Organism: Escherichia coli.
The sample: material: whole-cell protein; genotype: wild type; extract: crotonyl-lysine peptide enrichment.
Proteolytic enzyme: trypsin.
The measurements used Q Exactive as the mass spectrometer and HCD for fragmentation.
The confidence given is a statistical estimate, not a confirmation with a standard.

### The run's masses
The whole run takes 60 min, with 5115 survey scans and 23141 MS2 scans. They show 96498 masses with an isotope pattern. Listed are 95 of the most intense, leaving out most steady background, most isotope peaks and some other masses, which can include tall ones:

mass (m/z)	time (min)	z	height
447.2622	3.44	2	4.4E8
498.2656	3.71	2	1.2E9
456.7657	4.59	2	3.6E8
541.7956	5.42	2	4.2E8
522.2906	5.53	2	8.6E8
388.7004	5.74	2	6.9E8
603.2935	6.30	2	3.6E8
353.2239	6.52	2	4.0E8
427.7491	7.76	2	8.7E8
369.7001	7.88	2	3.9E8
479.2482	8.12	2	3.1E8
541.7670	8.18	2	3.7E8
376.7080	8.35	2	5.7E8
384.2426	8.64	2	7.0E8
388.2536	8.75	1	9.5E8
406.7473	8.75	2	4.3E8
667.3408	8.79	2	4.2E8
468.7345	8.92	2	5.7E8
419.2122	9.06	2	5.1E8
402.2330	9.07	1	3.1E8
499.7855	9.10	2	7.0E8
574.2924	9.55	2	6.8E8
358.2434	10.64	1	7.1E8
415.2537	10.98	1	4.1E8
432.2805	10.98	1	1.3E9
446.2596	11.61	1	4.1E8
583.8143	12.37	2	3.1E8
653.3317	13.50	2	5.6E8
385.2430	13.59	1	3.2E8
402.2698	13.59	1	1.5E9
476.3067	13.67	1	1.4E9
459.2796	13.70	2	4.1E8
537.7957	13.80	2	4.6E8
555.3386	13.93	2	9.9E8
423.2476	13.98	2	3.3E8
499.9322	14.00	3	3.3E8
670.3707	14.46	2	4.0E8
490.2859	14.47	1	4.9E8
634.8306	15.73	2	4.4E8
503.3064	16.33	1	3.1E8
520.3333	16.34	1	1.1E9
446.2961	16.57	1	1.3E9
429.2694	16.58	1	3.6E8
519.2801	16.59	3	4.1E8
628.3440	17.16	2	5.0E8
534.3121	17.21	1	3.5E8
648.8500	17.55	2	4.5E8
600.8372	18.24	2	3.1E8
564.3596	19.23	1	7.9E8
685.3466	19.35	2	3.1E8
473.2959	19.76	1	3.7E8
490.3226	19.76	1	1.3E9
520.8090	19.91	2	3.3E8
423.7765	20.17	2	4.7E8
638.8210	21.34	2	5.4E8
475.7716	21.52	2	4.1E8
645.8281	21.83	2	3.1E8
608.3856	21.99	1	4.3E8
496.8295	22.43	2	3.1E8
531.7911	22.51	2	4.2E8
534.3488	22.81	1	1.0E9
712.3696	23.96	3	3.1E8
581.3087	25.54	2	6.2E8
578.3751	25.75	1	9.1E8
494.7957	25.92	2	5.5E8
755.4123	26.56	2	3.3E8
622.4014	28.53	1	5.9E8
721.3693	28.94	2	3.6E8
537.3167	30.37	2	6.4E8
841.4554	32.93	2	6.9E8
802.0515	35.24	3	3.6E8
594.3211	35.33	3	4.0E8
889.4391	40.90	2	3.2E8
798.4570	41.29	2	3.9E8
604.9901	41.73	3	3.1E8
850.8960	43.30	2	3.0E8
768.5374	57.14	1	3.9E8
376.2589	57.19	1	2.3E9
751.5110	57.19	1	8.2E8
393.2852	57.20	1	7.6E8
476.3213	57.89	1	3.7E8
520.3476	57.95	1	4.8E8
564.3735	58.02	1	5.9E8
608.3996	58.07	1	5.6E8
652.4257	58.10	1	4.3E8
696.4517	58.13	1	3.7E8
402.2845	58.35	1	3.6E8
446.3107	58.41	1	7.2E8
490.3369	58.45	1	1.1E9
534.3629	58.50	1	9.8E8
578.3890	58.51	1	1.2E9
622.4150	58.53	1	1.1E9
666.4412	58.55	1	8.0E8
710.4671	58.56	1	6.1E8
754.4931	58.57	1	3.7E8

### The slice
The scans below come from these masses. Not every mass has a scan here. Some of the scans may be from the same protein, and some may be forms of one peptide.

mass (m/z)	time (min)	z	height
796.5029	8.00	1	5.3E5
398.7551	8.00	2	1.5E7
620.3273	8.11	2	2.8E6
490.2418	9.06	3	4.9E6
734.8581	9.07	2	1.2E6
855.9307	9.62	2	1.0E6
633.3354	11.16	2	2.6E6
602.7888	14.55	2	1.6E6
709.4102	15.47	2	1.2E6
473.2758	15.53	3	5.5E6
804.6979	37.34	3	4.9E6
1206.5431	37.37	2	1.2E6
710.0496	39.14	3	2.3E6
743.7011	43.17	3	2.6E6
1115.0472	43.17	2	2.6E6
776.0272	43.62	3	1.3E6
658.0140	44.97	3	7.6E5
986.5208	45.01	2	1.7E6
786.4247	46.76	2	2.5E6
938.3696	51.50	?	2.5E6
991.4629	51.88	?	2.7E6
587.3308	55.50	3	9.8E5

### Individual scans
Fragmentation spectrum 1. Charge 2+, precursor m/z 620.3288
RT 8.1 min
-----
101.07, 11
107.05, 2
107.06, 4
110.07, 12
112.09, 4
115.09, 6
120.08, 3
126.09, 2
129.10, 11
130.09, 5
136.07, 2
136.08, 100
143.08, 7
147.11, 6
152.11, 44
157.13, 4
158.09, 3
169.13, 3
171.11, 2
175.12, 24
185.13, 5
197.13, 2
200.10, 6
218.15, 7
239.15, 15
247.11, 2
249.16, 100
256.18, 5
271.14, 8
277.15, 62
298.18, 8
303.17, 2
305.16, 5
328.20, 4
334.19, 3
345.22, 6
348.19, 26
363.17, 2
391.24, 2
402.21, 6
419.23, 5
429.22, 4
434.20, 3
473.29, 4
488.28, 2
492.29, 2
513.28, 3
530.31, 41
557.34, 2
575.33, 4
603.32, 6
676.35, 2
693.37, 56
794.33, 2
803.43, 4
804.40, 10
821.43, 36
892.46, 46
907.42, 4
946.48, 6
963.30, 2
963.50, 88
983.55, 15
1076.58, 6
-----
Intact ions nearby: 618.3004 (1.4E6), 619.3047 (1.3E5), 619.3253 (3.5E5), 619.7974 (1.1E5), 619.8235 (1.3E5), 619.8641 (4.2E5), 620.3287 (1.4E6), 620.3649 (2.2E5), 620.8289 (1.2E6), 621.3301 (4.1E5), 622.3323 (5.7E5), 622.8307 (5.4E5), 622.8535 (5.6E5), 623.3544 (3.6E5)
Call: YLAAQYGQK[Acetyl]R (0.90)
Matched peaks: 175.12 is y1 | 345.22 is y2 | 473.29 is y3 | 530.31 is y4 | 693.37 is y5 | 821.43 is y6 | 892.46 is y7 | 963.50 is y8 | 1076.58 is y9 | 277.15 is b2 | 348.19 is b3 | 419.23 is b4 | 158.09 is y1-NH3 | 328.20 is y2-NH3 | 513.28 is y4-NH3 | 804.40 is y6-NH3 | 946.48 is y8-NH3 | 249.16 is a2 | 391.24 is a4 | 115.09 is int AA-CO | 143.08 is int AA | 157.13 is int LA-CO | 185.13 is int LA | 200.10 is int AQ | 271.14 is int AAQ | 434.20 is int AAQY | 101.07 is immonium Q | 112.09 is immonium R-NH3 | 126.09 is immonium K(ac)-NH3 | 136.08 is immonium Y

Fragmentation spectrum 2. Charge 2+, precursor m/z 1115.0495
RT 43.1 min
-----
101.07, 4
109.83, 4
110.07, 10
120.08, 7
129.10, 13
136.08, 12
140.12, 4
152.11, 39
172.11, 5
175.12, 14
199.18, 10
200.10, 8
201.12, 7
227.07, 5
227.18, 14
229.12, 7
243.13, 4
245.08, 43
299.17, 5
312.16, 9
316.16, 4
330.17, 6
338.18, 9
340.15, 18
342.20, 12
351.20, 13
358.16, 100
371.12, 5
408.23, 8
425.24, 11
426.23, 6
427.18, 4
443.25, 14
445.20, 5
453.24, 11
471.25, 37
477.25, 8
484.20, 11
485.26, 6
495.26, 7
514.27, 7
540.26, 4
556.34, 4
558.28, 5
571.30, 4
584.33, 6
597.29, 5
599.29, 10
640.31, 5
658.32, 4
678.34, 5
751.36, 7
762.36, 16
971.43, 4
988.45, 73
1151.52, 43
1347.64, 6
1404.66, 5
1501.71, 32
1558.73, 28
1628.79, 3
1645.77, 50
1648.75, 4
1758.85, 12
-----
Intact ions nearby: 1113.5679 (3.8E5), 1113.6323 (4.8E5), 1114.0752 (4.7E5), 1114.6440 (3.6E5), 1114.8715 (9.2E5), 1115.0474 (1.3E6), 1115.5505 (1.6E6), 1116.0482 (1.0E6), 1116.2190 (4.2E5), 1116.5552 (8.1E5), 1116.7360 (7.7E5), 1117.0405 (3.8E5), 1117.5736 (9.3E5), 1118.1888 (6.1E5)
Call: EDLLISGPGK[Crotonyl]YPEYNFYR (0.99)
Matched peaks: 175.12 is y1 | 338.18 is y2 | 599.29 is y4 | 762.36 is y5 | 988.45 is y7 | 1151.52 is y8 | 1347.64 is y9 | 1404.66 is y10 | 1501.71 is y11 | 751.36 is y11++ | 1558.73 is y12 | 1645.77 is y13 | 1758.85 is y14 | 245.08 is b2 | 358.16 is b3 | 471.25 is b4 | 584.33 is b5 | 971.43 is y7-NH3 | 227.07 is b2-H2O | 340.15 is b3-H2O | 453.24 is b4-H2O | 330.17 is a3 | 443.25 is a4 | 556.34 is a5 | 199.18 is int LL-CO | 201.12 is int IS | 227.18 is int LL | 229.12 is int DL | 342.20 is int DLL | 351.20 is int PGK[Crotonyl] | 408.23 is int GPGK[Crotonyl] | 514.27 is int PGK[Crotonyl]Y | 120.08 is immonium F | 136.08 is immonium Y

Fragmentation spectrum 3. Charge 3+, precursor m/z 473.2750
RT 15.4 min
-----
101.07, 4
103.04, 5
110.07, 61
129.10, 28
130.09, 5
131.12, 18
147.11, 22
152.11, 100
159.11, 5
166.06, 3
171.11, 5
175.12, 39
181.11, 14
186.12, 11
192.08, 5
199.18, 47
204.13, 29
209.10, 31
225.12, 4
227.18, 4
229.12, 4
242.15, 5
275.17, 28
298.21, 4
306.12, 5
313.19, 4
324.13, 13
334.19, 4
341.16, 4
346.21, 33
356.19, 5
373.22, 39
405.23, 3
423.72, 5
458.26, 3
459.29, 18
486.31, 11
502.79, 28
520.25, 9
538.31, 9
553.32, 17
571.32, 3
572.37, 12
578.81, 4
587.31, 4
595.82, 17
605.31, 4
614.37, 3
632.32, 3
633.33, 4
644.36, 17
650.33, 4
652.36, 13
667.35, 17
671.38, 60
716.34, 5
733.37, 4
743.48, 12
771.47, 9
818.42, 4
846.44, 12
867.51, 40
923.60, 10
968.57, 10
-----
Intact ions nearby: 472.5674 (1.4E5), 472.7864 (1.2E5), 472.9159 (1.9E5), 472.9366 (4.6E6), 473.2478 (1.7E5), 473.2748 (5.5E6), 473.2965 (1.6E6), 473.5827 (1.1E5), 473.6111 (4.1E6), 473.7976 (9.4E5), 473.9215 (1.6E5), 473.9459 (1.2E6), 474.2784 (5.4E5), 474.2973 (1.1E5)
Call: LQAHAEK[Crotonyl]LLAAGK (0.99)
Matched peaks: 147.11 is y1 | 204.13 is y2 | 275.17 is y3 | 346.21 is y4 | 459.29 is y5 | 572.37 is y6 | 968.57 is y9 | 553.32 is y10++ | 242.15 is b2 | 313.19 is b3 | 650.33 is b6 | 846.44 is b7 | 423.72 is b7++ | 129.10 is y1-H2O | 130.09 is y1-NH3 | 186.12 is y2-H2O | 644.36 is y12-NH3++ | 225.12 is b2-NH3 | 632.32 is b6-H2O | 298.21 is int LLA | 101.07 is immonium Q | 110.07 is immonium H

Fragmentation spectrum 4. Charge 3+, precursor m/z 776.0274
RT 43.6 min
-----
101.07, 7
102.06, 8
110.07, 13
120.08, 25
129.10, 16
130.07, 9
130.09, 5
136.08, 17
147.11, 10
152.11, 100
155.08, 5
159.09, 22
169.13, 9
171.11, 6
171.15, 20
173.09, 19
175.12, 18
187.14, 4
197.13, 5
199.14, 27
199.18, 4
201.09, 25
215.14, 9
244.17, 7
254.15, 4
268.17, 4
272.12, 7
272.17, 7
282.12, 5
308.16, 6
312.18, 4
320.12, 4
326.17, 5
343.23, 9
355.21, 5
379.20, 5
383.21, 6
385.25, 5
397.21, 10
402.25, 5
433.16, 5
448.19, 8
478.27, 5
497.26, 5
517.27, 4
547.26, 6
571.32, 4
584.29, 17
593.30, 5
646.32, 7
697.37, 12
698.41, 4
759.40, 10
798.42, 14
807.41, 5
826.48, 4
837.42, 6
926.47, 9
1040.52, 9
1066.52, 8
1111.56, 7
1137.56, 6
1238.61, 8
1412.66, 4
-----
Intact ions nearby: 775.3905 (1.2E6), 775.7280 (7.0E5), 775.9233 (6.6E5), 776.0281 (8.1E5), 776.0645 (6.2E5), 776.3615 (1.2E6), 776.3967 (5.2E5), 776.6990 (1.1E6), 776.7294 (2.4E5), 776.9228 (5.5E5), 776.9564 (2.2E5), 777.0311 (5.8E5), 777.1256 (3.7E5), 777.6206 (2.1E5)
Call: AEAEK[Crotonyl]WMDWANQTLSNAHR (0.99)
Matched peaks: 175.12 is y1 | 312.18 is y2 | 383.21 is y3 | 497.26 is y4 | 584.29 is y5 | 697.37 is y6 | 798.42 is y7 | 1040.52 is y9 | 1111.56 is y10 | 1412.66 is y12 | 201.09 is b2 | 272.12 is b3 | 173.09 is a2 | 379.20 is int AEK[Crotonyl]-H2O | 397.21 is int AEK[Crotonyl] | 433.16 is int WMD | 101.07 is immonium Q | 102.06 is immonium E | 110.07 is immonium H | 159.09 is immonium W

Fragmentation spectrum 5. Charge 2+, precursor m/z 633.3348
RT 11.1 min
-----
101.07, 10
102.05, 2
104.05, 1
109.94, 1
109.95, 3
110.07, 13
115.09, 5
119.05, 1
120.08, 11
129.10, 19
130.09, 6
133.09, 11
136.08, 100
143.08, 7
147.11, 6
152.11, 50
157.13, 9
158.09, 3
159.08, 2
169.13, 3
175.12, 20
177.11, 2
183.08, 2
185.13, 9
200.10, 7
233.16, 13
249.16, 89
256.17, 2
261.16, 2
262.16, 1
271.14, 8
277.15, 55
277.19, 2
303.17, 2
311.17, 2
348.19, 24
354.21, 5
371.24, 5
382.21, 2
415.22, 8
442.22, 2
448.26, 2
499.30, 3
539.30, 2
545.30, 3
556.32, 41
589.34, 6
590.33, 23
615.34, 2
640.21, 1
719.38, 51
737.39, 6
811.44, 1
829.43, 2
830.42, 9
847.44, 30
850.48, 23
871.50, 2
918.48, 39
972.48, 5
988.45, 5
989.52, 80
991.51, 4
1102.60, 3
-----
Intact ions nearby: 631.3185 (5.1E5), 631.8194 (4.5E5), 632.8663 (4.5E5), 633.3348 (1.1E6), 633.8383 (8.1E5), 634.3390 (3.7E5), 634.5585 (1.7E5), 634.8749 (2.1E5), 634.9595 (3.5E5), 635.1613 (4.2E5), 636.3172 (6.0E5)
Against scan 1, this peptide measures about 26.01 Da heavier. Recurring here: scan 1's b2, b3 and y1. Moved by the same mass: that scan's y2 to 371.24, y3 to 499.30, y4 to 556.32, y5 to 719.38, y6 to 847.44.
Call: YLAAQYGQK[Crotonyl]R (0.99)
Matched peaks: 175.12 is y1 | 371.24 is y2 | 499.30 is y3 | 556.32 is y4 | 719.38 is y5 | 847.44 is y6 | 918.48 is y7 | 989.52 is y8 | 1102.60 is y9 | 277.15 is b2 | 348.19 is b3 | 158.09 is y1-NH3 | 354.21 is y2-NH3 | 539.30 is y4-NH3 | 830.42 is y6-NH3 | 972.48 is y8-NH3 | 249.16 is a2 | 115.09 is int AA-CO | 143.08 is int AA | 157.13 is int LA-CO | 185.13 is int LA | 200.10 is int AQ | 256.17 is int LAA | 271.14 is int AAQ | 382.21 is int GQK[Crotonyl] | 101.07 is immonium Q | 136.08 is immonium Y

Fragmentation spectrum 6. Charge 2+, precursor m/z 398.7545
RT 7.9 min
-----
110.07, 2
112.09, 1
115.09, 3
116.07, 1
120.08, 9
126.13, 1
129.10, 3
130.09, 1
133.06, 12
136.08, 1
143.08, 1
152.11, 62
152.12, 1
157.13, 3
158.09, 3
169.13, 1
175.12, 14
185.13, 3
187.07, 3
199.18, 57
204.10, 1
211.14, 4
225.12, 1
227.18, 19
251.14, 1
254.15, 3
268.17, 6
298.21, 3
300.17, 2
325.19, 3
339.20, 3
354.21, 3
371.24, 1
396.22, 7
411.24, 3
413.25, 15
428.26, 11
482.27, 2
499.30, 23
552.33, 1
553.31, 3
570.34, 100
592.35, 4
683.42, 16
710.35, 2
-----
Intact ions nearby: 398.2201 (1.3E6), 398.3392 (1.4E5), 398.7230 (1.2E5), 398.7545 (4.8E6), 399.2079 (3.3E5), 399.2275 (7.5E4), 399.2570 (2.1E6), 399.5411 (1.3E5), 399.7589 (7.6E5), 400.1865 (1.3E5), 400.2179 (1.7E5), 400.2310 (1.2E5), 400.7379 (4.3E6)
Call: LLAAGK[Crotonyl]R (0.99)
Matched peaks: 175.12 is y1 | 371.24 is y2 | 428.26 is y3 | 499.30 is y4 | 570.34 is y5 | 683.42 is y6 | 227.18 is b2 | 298.21 is b3 | 158.09 is y1-NH3 | 354.21 is y2-NH3 | 411.24 is y3-NH3 | 482.27 is y4-NH3 | 553.31 is y5-NH3 | 199.18 is a2 | 115.09 is int AA-CO | 143.08 is int AA | 157.13 is int LA-CO | 185.13 is int LA | 254.15 is int GK[Crotonyl] | 325.19 is int AGK[Crotonyl] | 396.22 is int AAGK[Crotonyl] | 112.09 is immonium R-NH3

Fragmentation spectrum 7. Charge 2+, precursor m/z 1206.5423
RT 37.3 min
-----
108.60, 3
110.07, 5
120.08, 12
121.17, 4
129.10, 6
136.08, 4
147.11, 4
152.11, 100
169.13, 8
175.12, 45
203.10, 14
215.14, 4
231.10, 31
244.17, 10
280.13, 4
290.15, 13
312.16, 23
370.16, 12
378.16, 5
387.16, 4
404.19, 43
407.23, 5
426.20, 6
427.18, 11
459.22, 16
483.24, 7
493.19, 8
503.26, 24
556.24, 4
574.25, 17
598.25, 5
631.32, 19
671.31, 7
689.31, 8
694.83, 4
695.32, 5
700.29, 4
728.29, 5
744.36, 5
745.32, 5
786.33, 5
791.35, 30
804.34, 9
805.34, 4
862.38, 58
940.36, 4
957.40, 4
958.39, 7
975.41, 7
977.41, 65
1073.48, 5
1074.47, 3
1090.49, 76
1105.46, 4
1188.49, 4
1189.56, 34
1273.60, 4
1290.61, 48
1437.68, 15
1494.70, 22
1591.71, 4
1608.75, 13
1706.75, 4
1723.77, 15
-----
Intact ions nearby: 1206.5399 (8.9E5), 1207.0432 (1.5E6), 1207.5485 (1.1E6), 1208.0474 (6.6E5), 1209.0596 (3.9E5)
Call: TEFDK[Crotonyl]DNGFTVLDAC[Carbamidomethyl]QVNDR (0.99)
Matched peaks: 175.12 is y1 | 290.15 is y2 | 404.19 is y3 | 503.26 is y4 | 631.32 is y5 | 791.35 is y6 | 862.38 is y7 | 977.41 is y8 | 1090.49 is y9 | 1189.56 is y10 | 1290.61 is y11 | 1437.68 is y12 | 1494.70 is y13 | 1608.75 is y14 | 1723.77 is y15 | 231.10 is b2 | 378.16 is b3 | 493.19 is b4 | 689.31 is b5 | 804.34 is b6 | 975.41 is b8 | 387.16 is y3-NH3 | 1591.71 is y14-NH3 | 1706.75 is y15-NH3 | 671.31 is b5-H2O | 786.33 is b6-H2O | 957.40 is b8-H2O | 958.39 is b8-NH3 | 203.10 is a2 | 312.16 is int DK[Crotonyl] | 426.20 is int K[Crotonyl]DN | 427.18 is int DK[Crotonyl]D | 459.22 is int FDK[Crotonyl] | 574.25 is int FDK[Crotonyl]D | 120.08 is immonium F

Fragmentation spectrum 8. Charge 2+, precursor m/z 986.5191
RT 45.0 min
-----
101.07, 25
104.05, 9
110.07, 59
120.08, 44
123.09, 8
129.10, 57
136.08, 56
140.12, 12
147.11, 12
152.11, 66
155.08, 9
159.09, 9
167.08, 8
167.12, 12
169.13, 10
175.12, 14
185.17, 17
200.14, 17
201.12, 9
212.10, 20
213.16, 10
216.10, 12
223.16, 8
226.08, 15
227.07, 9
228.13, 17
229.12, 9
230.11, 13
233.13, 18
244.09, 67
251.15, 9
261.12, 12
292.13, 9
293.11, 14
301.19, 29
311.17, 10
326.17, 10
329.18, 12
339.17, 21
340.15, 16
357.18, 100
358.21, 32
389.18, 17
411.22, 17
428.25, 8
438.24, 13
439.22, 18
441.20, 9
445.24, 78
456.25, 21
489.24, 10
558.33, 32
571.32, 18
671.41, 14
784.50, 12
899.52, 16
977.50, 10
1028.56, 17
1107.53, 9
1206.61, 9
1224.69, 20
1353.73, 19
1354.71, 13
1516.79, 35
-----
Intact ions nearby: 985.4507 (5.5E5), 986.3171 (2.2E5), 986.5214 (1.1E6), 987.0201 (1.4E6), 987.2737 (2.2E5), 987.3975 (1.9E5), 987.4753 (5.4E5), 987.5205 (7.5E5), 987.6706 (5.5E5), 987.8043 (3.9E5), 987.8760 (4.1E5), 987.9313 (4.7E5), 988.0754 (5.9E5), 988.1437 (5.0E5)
Call: QDLVYEK[Crotonyl]EDLLISGPGK (0.99)
Matched peaks: 147.11 is y1 | 301.19 is y3 | 445.24 is y5 | 558.33 is y6 | 671.41 is y7 | 784.50 is y8 | 899.52 is y9 | 1028.56 is y10 | 1224.69 is y11 | 1353.73 is y12 | 1516.79 is y13 | 244.09 is b2 | 357.18 is b3 | 456.25 is b4 | 129.10 is y1-H2O | 226.08 is b2-H2O | 227.07 is b2-NH3 | 339.17 is b3-H2O | 340.15 is b3-NH3 | 438.24 is b4-H2O | 439.22 is b4-NH3 | 101.07 is a1 | 216.10 is a2 | 329.18 is a3 | 428.25 is a4 | 155.08 is int GP | 185.17 is int LV-CO | 201.12 is int IS | 212.10 is int GPG | 213.16 is int LV | 229.12 is int DL | 293.11 is int YE | 326.17 is int EK[Crotonyl] | 441.20 is int K[Crotonyl]ED | 489.24 is int YEK[Crotonyl] | 136.08 is immonium Y

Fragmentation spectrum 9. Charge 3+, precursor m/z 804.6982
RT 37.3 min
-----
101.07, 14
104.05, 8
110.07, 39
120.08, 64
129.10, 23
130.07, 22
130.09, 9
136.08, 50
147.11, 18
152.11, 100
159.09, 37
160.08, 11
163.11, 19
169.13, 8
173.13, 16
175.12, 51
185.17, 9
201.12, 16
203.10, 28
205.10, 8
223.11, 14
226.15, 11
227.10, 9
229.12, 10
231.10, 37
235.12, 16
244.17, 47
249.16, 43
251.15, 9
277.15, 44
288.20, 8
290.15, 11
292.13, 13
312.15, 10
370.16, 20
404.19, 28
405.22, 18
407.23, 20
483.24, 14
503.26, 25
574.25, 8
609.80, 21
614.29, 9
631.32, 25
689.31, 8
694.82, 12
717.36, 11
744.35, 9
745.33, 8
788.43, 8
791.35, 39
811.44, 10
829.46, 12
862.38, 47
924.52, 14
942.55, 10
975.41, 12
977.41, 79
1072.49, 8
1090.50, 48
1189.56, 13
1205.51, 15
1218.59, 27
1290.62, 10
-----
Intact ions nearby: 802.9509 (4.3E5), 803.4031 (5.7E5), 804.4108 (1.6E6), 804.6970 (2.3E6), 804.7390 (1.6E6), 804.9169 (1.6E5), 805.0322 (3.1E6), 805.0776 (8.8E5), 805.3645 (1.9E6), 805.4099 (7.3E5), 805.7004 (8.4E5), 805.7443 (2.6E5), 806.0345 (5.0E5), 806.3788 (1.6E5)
The same neutral mass as scan 7, at another charge and at about the same time. Shared peaks include scan 7's y4, y5, y6, y7, y8, y9, y10 and y11.
Call: TEFDK[Crotonyl]DNGFTVLDAC[Carbamidomethyl]QVNDR (0.99)
Matched peaks: 175.12 is y1 | 290.15 is y2 | 404.19 is y3 | 503.26 is y4 | 631.32 is y5 | 791.35 is y6 | 862.38 is y7 | 977.41 is y8 | 1090.50 is y9 | 1189.56 is y10 | 1290.62 is y11 | 231.10 is b2 | 689.31 is b5 | 975.41 is b8 | 614.29 is y5-NH3 | 1072.49 is y9-H2O | 1205.51 is b10-H2O | 203.10 is a2 | 574.25 is int FDK[Crotonyl]D | 101.07 is immonium Q | 120.08 is immonium F
Probable second peptide in the scan: MTHLPHWWQNGVIYQIYPK, 3+, precursor 804.41. Ions: 147.11 is y1 | 244.17 is y2 | 370.16 is b3 | 407.23 is y3 | 483.24 is b4 | 717.36 is b6 | 924.52 is y7

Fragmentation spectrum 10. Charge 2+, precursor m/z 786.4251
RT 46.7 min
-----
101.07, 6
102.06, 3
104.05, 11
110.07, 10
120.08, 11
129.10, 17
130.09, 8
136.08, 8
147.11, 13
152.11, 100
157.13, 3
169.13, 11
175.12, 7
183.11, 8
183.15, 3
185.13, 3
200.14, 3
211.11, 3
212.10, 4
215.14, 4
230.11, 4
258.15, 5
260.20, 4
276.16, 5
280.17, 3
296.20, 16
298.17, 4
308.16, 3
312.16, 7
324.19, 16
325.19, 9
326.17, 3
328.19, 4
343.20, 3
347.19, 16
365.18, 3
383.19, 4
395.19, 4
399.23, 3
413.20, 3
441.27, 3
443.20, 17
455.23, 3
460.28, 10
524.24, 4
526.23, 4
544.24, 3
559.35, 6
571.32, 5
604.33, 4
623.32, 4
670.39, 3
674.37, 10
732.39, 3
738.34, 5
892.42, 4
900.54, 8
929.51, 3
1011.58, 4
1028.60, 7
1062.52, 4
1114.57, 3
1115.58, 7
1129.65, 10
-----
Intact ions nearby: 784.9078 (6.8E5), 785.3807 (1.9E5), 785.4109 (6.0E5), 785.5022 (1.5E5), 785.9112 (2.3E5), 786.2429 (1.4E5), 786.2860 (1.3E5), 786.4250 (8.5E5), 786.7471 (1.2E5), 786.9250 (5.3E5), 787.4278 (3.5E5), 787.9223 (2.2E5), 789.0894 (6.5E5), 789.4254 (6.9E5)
Call: no reliable match

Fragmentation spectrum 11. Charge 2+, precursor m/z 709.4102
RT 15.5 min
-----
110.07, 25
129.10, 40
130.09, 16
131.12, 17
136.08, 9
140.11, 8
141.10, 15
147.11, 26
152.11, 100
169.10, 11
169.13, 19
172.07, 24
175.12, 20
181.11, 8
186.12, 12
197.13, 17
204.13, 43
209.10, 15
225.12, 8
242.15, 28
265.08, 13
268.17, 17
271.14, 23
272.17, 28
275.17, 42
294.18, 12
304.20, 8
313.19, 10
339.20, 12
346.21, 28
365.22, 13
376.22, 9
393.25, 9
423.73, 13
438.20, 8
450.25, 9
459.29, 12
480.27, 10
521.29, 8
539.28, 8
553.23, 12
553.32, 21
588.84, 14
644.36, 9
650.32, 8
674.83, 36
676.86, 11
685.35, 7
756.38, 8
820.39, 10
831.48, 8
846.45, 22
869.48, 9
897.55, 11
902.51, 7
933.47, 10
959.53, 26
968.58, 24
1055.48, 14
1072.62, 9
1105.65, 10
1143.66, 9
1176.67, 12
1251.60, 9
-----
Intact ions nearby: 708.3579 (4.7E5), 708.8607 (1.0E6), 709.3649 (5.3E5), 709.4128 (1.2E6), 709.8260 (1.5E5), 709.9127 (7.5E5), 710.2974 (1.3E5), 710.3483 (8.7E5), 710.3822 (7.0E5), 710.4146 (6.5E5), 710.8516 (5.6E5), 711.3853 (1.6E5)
Same neutral mass as scan 3, at another charge and at about the same time. The peaks in common include scan 3's b7++, y1, y2, y3, y4, y5, y9 and y10++.
Call: LQAHAEK[Crotonyl]LLAAGK (0.99)
Matched peaks: 147.11 is y1 | 204.13 is y2 | 275.17 is y3 | 346.21 is y4 | 459.29 is y5 | 897.55 is y8 | 968.58 is y9 | 1105.65 is y10 | 553.32 is y10++ | 1176.67 is y11 | 588.84 is y11++ | 242.15 is b2 | 313.19 is b3 | 450.25 is b4 | 521.29 is b5 | 650.32 is b6 | 846.45 is b7 | 423.73 is b7++ | 959.53 is b8 | 480.27 is b8++ | 1072.62 is b9 | 1143.66 is b10 | 129.10 is y1-H2O | 130.09 is y1-NH3 | 186.12 is y2-H2O | 644.36 is y12-NH3++ | 225.12 is b2-NH3 | 181.11 is int AH-CO | 209.10 is int AH | 110.07 is immonium H

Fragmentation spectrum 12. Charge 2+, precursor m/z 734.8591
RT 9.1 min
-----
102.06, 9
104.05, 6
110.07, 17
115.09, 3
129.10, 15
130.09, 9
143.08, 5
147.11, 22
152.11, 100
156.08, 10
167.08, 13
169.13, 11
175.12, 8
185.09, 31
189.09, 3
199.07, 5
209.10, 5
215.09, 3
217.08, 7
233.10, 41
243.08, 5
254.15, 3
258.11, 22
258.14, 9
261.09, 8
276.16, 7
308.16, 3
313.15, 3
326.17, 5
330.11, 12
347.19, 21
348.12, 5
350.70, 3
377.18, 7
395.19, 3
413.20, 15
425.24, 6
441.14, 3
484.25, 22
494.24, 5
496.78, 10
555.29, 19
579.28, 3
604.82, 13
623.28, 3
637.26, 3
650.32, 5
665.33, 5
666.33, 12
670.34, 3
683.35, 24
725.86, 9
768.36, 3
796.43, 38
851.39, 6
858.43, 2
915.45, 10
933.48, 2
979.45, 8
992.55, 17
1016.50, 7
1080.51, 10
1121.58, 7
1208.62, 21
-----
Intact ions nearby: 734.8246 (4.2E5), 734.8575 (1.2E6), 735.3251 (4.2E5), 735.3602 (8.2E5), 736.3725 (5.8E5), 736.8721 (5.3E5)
Call: EMSEK[Crotonyl]LQAHAEK (0.99)
Matched peaks: 147.11 is y1 | 276.16 is y2 | 347.19 is y3 | 484.25 is y4 | 555.29 is y5 | 683.35 is y6 | 796.43 is y7 | 992.55 is y8 | 496.78 is y8++ | 1121.58 is y9 | 1208.62 is y10 | 604.82 is y10++ | 670.34 is y11++ | 261.09 is b2 | 348.12 is b3 | 129.10 is y1-H2O | 130.09 is y1-NH3 | 258.14 is y2-H2O | 665.33 is y6-H2O | 666.33 is y6-NH3 | 243.08 is b2-H2O | 330.11 is b3-H2O | 768.36 is b6-H2O | 102.06 is a1 | 233.10 is a2 | 725.86 is precursor-H2O++ | 189.09 is int SE-CO | 199.07 is int SE-H2O | 209.10 is int AH | 217.08 is int SE | 308.16 is int EK[Crotonyl]-H2O | 326.17 is int EK[Crotonyl] | 395.19 is int SEK[Crotonyl]-H2O | 413.20 is int SEK[Crotonyl] | 104.05 is immonium M | 110.07 is immonium H

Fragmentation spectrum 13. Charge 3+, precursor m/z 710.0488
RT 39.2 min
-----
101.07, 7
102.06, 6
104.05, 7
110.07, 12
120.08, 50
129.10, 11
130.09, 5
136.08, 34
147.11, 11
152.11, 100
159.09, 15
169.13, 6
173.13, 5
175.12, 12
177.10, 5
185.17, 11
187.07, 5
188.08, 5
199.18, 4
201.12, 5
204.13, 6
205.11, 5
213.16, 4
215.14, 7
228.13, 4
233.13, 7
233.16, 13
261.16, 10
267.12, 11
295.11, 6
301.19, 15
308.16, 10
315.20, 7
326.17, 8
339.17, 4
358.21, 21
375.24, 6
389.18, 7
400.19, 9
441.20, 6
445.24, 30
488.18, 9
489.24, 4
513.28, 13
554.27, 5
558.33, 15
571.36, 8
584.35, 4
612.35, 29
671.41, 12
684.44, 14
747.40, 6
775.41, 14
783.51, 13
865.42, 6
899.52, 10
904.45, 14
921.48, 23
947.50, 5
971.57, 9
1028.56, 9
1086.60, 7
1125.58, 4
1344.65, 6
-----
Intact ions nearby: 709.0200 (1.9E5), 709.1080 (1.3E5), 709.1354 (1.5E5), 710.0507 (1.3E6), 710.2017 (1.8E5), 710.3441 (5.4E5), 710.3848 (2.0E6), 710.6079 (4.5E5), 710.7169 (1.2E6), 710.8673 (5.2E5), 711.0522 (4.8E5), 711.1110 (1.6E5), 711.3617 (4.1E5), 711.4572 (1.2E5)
Compared with scan 8, this peptide measures about 156.10 Da heavier. Shared peaks include scan 8's y1, y3, y5, y6, y7, y9 and y10. Moved by the same mass: scan 8's b2 to 400.19 (b3 here), b3 to 513.28 (b4 here), b4 to 612.35 (b5 here).
Call: RQDLVYEK[Crotonyl]EDLLISGPGK (0.99)
Matched peaks: 147.11 is y1 | 204.13 is y2 | 301.19 is y3 | 358.21 is y4 | 445.24 is y5 | 558.33 is y6 | 671.41 is y7 | 899.52 is y9 | 1028.56 is y10 | 400.19 is b3 | 513.28 is b4 | 612.35 is b5 | 775.41 is b6 | 904.45 is b7 | 1344.65 is b10 | 129.10 is y1-H2O | 130.09 is y1-NH3 | 584.35 is a5 | 441.20 is int K[Crotonyl]ED | 101.07 is immonium Q | 102.06 is immonium E | 136.08 is immonium Y

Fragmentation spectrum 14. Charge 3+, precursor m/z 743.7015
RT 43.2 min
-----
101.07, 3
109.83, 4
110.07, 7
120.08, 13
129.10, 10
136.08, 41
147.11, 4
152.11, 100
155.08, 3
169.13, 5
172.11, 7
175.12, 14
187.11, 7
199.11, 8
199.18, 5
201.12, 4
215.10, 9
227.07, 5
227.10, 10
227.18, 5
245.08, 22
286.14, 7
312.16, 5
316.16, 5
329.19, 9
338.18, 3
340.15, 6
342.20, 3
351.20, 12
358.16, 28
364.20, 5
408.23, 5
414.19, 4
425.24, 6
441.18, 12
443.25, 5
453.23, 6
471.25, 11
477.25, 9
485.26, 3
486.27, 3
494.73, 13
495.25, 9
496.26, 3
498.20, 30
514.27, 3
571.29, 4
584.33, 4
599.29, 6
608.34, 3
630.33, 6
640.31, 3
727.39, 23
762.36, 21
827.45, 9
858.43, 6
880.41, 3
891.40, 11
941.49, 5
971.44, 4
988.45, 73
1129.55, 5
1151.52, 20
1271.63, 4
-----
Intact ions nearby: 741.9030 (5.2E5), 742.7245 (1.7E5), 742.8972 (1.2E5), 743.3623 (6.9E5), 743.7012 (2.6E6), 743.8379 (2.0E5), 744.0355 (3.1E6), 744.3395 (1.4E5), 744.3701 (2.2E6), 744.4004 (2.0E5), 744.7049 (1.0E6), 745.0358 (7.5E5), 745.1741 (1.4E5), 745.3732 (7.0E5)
The same neutral mass as scan 2, in a different charge state and at about the same time. Recurring here: that scan's b4, b5, y1, y2, y4, y5, y7 and y8.
Call: EDLLISGPGK[Crotonyl]YPEYNFYR (0.99)
Matched peaks: 175.12 is y1 | 338.18 is y2 | 599.29 is y4 | 762.36 is y5 | 891.40 is y6 | 988.45 is y7 | 494.73 is y7++ | 1151.52 is y8 | 245.08 is b2 | 358.16 is b3 | 471.25 is b4 | 584.33 is b5 | 227.07 is b2-H2O | 340.15 is b3-H2O | 453.23 is b4-H2O | 443.25 is a4 | 155.08 is int GP | 199.11 is int PE-CO | 199.18 is int LL-CO | 201.12 is int IS | 227.10 is int PE | 227.18 is int LL | 342.20 is int DLL | 351.20 is int PGK[Crotonyl] | 408.23 is int GPGK[Crotonyl] | 514.27 is int PGK[Crotonyl]Y | 120.08 is immonium F | 136.08 is immonium Y

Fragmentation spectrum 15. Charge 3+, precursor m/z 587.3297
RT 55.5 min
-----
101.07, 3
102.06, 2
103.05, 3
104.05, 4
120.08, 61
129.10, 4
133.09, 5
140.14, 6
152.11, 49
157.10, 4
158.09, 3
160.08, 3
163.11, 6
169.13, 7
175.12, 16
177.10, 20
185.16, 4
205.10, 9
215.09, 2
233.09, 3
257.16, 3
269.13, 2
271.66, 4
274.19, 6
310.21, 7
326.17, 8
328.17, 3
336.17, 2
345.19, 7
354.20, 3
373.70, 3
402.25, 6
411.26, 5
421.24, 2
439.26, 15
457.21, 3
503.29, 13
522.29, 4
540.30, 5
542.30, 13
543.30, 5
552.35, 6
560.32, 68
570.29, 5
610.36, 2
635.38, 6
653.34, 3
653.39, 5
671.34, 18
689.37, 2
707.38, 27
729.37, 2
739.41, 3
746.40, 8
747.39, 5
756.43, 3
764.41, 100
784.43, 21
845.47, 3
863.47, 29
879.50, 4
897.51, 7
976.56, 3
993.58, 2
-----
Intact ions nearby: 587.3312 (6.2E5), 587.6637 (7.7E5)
Call: MTLK[Crotonyl]ELLVGFGTQVR (0.99)
Matched peaks: 175.12 is y1 | 274.19 is y2 | 402.25 is y3 | 503.29 is y4 | 560.32 is y5 | 707.38 is y6 | 354.20 is y6++ | 764.41 is y7 | 863.47 is y8 | 976.56 is y9 | 233.09 is b2 | 542.30 is b4 | 271.66 is b4++ | 671.34 is b5 | 336.17 is b5++ | 784.43 is b6 | 897.51 is b7 | 158.09 is y1-NH3 | 257.16 is y2-NH3 | 689.37 is y6-H2O | 345.19 is y6-H2O++ | 746.40 is y7-H2O | 373.70 is y7-H2O++ | 845.47 is y8-H2O | 215.09 is b2-H2O | 328.17 is b3-H2O | 653.34 is b5-H2O | 879.50 is b7-H2O | 205.10 is a2 | 756.43 is a6 | 129.10 is int VG-CO | 157.10 is int VG | 310.21 is int LK[Crotonyl] | 326.17 is int K[Crotonyl]E | 411.26 is int TLK[Crotonyl] | 421.24 is int LK[Crotonyl]E-H2O | 439.26 is int LK[Crotonyl]E | 540.30 is int TLK[Crotonyl]E | 101.07 is immonium Q | 102.06 is immonium E | 104.05 is immonium M | 120.08 is immonium F

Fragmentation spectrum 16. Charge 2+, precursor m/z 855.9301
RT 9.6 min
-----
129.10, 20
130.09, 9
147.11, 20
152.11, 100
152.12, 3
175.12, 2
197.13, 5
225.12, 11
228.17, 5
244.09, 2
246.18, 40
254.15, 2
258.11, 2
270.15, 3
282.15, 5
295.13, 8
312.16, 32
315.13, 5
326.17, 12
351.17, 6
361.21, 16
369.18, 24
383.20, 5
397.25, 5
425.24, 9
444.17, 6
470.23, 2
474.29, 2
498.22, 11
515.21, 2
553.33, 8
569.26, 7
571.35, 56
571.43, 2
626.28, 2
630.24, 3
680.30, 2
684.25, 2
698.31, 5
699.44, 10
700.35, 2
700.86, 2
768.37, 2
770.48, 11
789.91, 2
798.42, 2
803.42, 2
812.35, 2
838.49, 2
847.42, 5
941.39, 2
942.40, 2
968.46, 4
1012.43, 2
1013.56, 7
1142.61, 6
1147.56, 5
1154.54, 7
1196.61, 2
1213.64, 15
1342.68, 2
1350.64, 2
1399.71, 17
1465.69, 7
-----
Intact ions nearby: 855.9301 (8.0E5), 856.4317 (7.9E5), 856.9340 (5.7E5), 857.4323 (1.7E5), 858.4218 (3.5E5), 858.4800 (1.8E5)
Call: DK[Crotonyl]GEAENEAKPIDVK (0.99)
Matched peaks: 147.11 is y1 | 246.18 is y2 | 361.21 is y3 | 474.29 is y4 | 571.35 is y5 | 699.44 is y6 | 770.48 is y7 | 1013.56 is y9 | 1142.61 is y10 | 1213.64 is y11 | 1342.68 is y12 | 1399.71 is y13 | 700.35 is y13++ | 798.42 is y14++ | 312.16 is b2 | 369.18 is b3 | 498.22 is b4 | 569.26 is b5 | 698.31 is b6 | 812.35 is b7 | 941.39 is b8 | 1012.43 is b9 | 1350.64 is b12 | 1465.69 is b13 | 129.10 is y1-H2O | 130.09 is y1-NH3 | 228.17 is y2-H2O | 553.33 is y5-H2O | 1196.61 is y11-NH3 | 789.91 is y14-NH3++ | 295.13 is b2-NH3 | 351.17 is b3-H2O | 680.30 is b6-H2O | 470.23 is a4 | 847.42 is precursor-NH3++ | 244.09 is int EN | 254.15 is int K[Crotonyl]G | 258.11 is int GEA | 315.13 is int AEN | 326.17 is int PID | 383.20 is int K[Crotonyl]GE | 425.24 is int PIDV | 444.17 is int EAEN

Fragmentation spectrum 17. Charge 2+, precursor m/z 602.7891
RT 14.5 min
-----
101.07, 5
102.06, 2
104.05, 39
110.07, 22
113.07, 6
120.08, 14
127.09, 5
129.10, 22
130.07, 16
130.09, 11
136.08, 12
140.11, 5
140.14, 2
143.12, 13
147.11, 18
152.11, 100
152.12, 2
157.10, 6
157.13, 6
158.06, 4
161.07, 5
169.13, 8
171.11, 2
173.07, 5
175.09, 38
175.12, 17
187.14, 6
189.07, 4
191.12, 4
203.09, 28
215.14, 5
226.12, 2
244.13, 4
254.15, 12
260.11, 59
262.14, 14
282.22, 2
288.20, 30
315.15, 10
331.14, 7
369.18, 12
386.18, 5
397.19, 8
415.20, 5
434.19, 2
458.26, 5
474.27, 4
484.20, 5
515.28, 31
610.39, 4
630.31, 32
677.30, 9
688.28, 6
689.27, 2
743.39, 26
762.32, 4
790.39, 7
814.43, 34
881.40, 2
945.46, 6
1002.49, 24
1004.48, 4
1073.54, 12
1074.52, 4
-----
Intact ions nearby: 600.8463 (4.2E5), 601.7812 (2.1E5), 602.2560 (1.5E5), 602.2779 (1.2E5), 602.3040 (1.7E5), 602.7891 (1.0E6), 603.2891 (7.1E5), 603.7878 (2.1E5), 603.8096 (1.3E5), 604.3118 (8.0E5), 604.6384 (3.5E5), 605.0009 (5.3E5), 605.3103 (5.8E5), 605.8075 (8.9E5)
Call: MAGMAIDGK[Crotonyl]DK (0.99)
Matched peaks: 147.11 is y1 | 262.14 is y2 | 458.26 is y3 | 515.28 is y4 | 630.31 is y5 | 743.39 is y6 | 814.43 is y7 | 945.46 is y8 | 1002.49 is y9 | 1073.54 is y10 | 203.09 is b2 | 260.11 is b3 | 129.10 is y1-H2O | 130.09 is y1-NH3 | 244.13 is y2-H2O | 175.09 is a2 | 161.07 is int GM-CO | 189.07 is int GM | 254.15 is int GK[Crotonyl] | 331.14 is int AGMA | 369.18 is int DGK[Crotonyl] | 484.20 is int DGK[Crotonyl]D | 104.05 is immonium M

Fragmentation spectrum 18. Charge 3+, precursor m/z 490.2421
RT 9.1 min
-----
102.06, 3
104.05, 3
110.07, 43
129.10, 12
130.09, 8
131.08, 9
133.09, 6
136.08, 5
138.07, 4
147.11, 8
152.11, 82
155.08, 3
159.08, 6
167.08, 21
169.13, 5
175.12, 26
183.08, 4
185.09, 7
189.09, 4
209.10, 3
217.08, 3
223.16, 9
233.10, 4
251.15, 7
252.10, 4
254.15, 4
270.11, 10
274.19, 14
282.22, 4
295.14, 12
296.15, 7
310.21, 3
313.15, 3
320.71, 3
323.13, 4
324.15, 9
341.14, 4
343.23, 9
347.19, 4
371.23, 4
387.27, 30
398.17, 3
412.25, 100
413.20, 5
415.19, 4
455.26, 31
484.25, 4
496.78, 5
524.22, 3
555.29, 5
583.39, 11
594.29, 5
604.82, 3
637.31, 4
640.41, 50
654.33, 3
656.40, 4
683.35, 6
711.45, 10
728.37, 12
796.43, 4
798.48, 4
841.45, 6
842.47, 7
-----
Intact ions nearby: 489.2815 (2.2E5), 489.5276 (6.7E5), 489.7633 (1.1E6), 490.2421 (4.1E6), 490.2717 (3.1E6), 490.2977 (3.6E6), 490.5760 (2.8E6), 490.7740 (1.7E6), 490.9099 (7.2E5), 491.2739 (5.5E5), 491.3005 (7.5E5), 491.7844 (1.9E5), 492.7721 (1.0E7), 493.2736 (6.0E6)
Same neutral mass as scan 12, at another charge and at about the same time. Recurring here: that scan's y1, y3, y4, y5, y6, y7, y8++ and y10++.
Call: EMSEK[Crotonyl]LQAHAEK (0.90)
Matched peaks: 147.11 is y1 | 347.19 is y3 | 484.25 is y4 | 555.29 is y5 | 683.35 is y6 | 796.43 is y7 | 496.78 is y8++ | 604.82 is y10++ | 129.10 is y1-H2O | 130.09 is y1-NH3 | 102.06 is a1 | 233.10 is a2 | 104.05 is immonium M | 110.07 is immonium H

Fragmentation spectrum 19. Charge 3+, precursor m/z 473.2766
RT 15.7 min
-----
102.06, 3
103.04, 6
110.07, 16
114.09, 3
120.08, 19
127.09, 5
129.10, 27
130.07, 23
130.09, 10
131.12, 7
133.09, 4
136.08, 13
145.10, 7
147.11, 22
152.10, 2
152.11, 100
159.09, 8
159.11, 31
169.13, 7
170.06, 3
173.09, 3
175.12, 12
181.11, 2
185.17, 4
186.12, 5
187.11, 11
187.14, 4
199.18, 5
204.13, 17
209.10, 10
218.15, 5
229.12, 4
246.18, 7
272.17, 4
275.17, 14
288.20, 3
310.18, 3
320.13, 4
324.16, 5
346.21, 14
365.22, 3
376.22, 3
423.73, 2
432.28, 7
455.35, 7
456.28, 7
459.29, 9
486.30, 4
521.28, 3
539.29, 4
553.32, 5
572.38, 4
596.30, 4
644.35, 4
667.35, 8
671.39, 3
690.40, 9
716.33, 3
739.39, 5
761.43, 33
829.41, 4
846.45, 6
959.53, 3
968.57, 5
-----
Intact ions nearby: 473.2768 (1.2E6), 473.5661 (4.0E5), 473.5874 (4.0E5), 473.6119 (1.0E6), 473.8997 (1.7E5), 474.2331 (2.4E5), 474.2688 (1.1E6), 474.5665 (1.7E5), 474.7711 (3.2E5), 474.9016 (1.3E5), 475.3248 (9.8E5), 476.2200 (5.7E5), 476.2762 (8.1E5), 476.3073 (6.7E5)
The same neutral mass as scan 11, in a different charge state and at about the same time. The peaks in common include that scan's b8, y1, y2, y3, y4, y5, y9 and y10++.
Call: LQAHAEK[Crotonyl]LLAAGK (0.99)
Matched peaks: 147.11 is y1 | 204.13 is y2 | 275.17 is y3 | 346.21 is y4 | 459.29 is y5 | 572.38 is y6 | 968.57 is y9 | 553.32 is y10++ | 521.28 is b5 | 846.45 is b7 | 423.73 is b7++ | 959.53 is b8 | 129.10 is y1-H2O | 130.09 is y1-NH3 | 186.12 is y2-H2O | 187.11 is y2-NH3 | 644.35 is y12-NH3++ | 102.06 is immonium E | 110.07 is immonium H

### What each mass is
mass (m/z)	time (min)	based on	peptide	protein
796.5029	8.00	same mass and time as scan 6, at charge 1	LLAAGK[Crotonyl]R	speB
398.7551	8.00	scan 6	LLAAGK[Crotonyl]R	speB
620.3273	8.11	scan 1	YLAAQYGQK[Acetyl]R	gstB
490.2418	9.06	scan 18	EMSEK[Crotonyl]LQAHAEK	speB
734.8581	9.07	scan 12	EMSEK[Crotonyl]LQAHAEK	speB
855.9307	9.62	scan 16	DK[Crotonyl]GEAENEAKPIDVK	nuoI
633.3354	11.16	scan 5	YLAAQYGQK[Crotonyl]R	gstB
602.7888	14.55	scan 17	MAGMAIDGK[Crotonyl]DK	nuoI
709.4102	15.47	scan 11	LQAHAEK[Crotonyl]LLAAGK	speB
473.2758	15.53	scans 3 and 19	LQAHAEK[Crotonyl]LLAAGK	speB
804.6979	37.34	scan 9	TEFDK[Crotonyl]DNGFTVLDAC[Carbamidomethyl]QVNDR	speB
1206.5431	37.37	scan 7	TEFDK[Crotonyl]DNGFTVLDAC[Carbamidomethyl]QVNDR	speB
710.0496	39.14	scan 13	RQDLVYEK[Crotonyl]EDLLISGPGK	nuoI
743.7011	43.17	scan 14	EDLLISGPGK[Crotonyl]YPEYNFYR	nuoI
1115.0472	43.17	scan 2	EDLLISGPGK[Crotonyl]YPEYNFYR	nuoI
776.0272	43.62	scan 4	AEAEK[Crotonyl]WMDWANQTLSNAHR	gstB
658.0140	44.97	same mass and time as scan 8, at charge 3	QDLVYEK[Crotonyl]EDLLISGPGK	nuoI
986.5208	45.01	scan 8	QDLVYEK[Crotonyl]EDLLISGPGK	nuoI
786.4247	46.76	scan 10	unassigned	-
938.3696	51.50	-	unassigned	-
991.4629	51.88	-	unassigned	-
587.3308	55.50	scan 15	MTLK[Crotonyl]ELLVGFGTQVR	nuoI

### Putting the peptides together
- Scans 1, 4 and 5: 2 peptides of Glutathione S-transferase GstB (gstB, P0ACA7). These scans cover residues 74-83 and 93-111 of its 208 residues.
- Scans 2, 8, 13, 14, 15, 16 and 17: 6 peptides of NADH-quinone oxidoreductase subunit I (nuoI, P0AFD8). These scans cover residues 1-15 and 127-176 of its 180 residues.
- Scans 3, 6, 7, 9, 11, 12, 18 and 19: 4 peptides of Agmatinase (speB, P60652). These scans cover residues 100-118 and 188-207 of its 306 residues.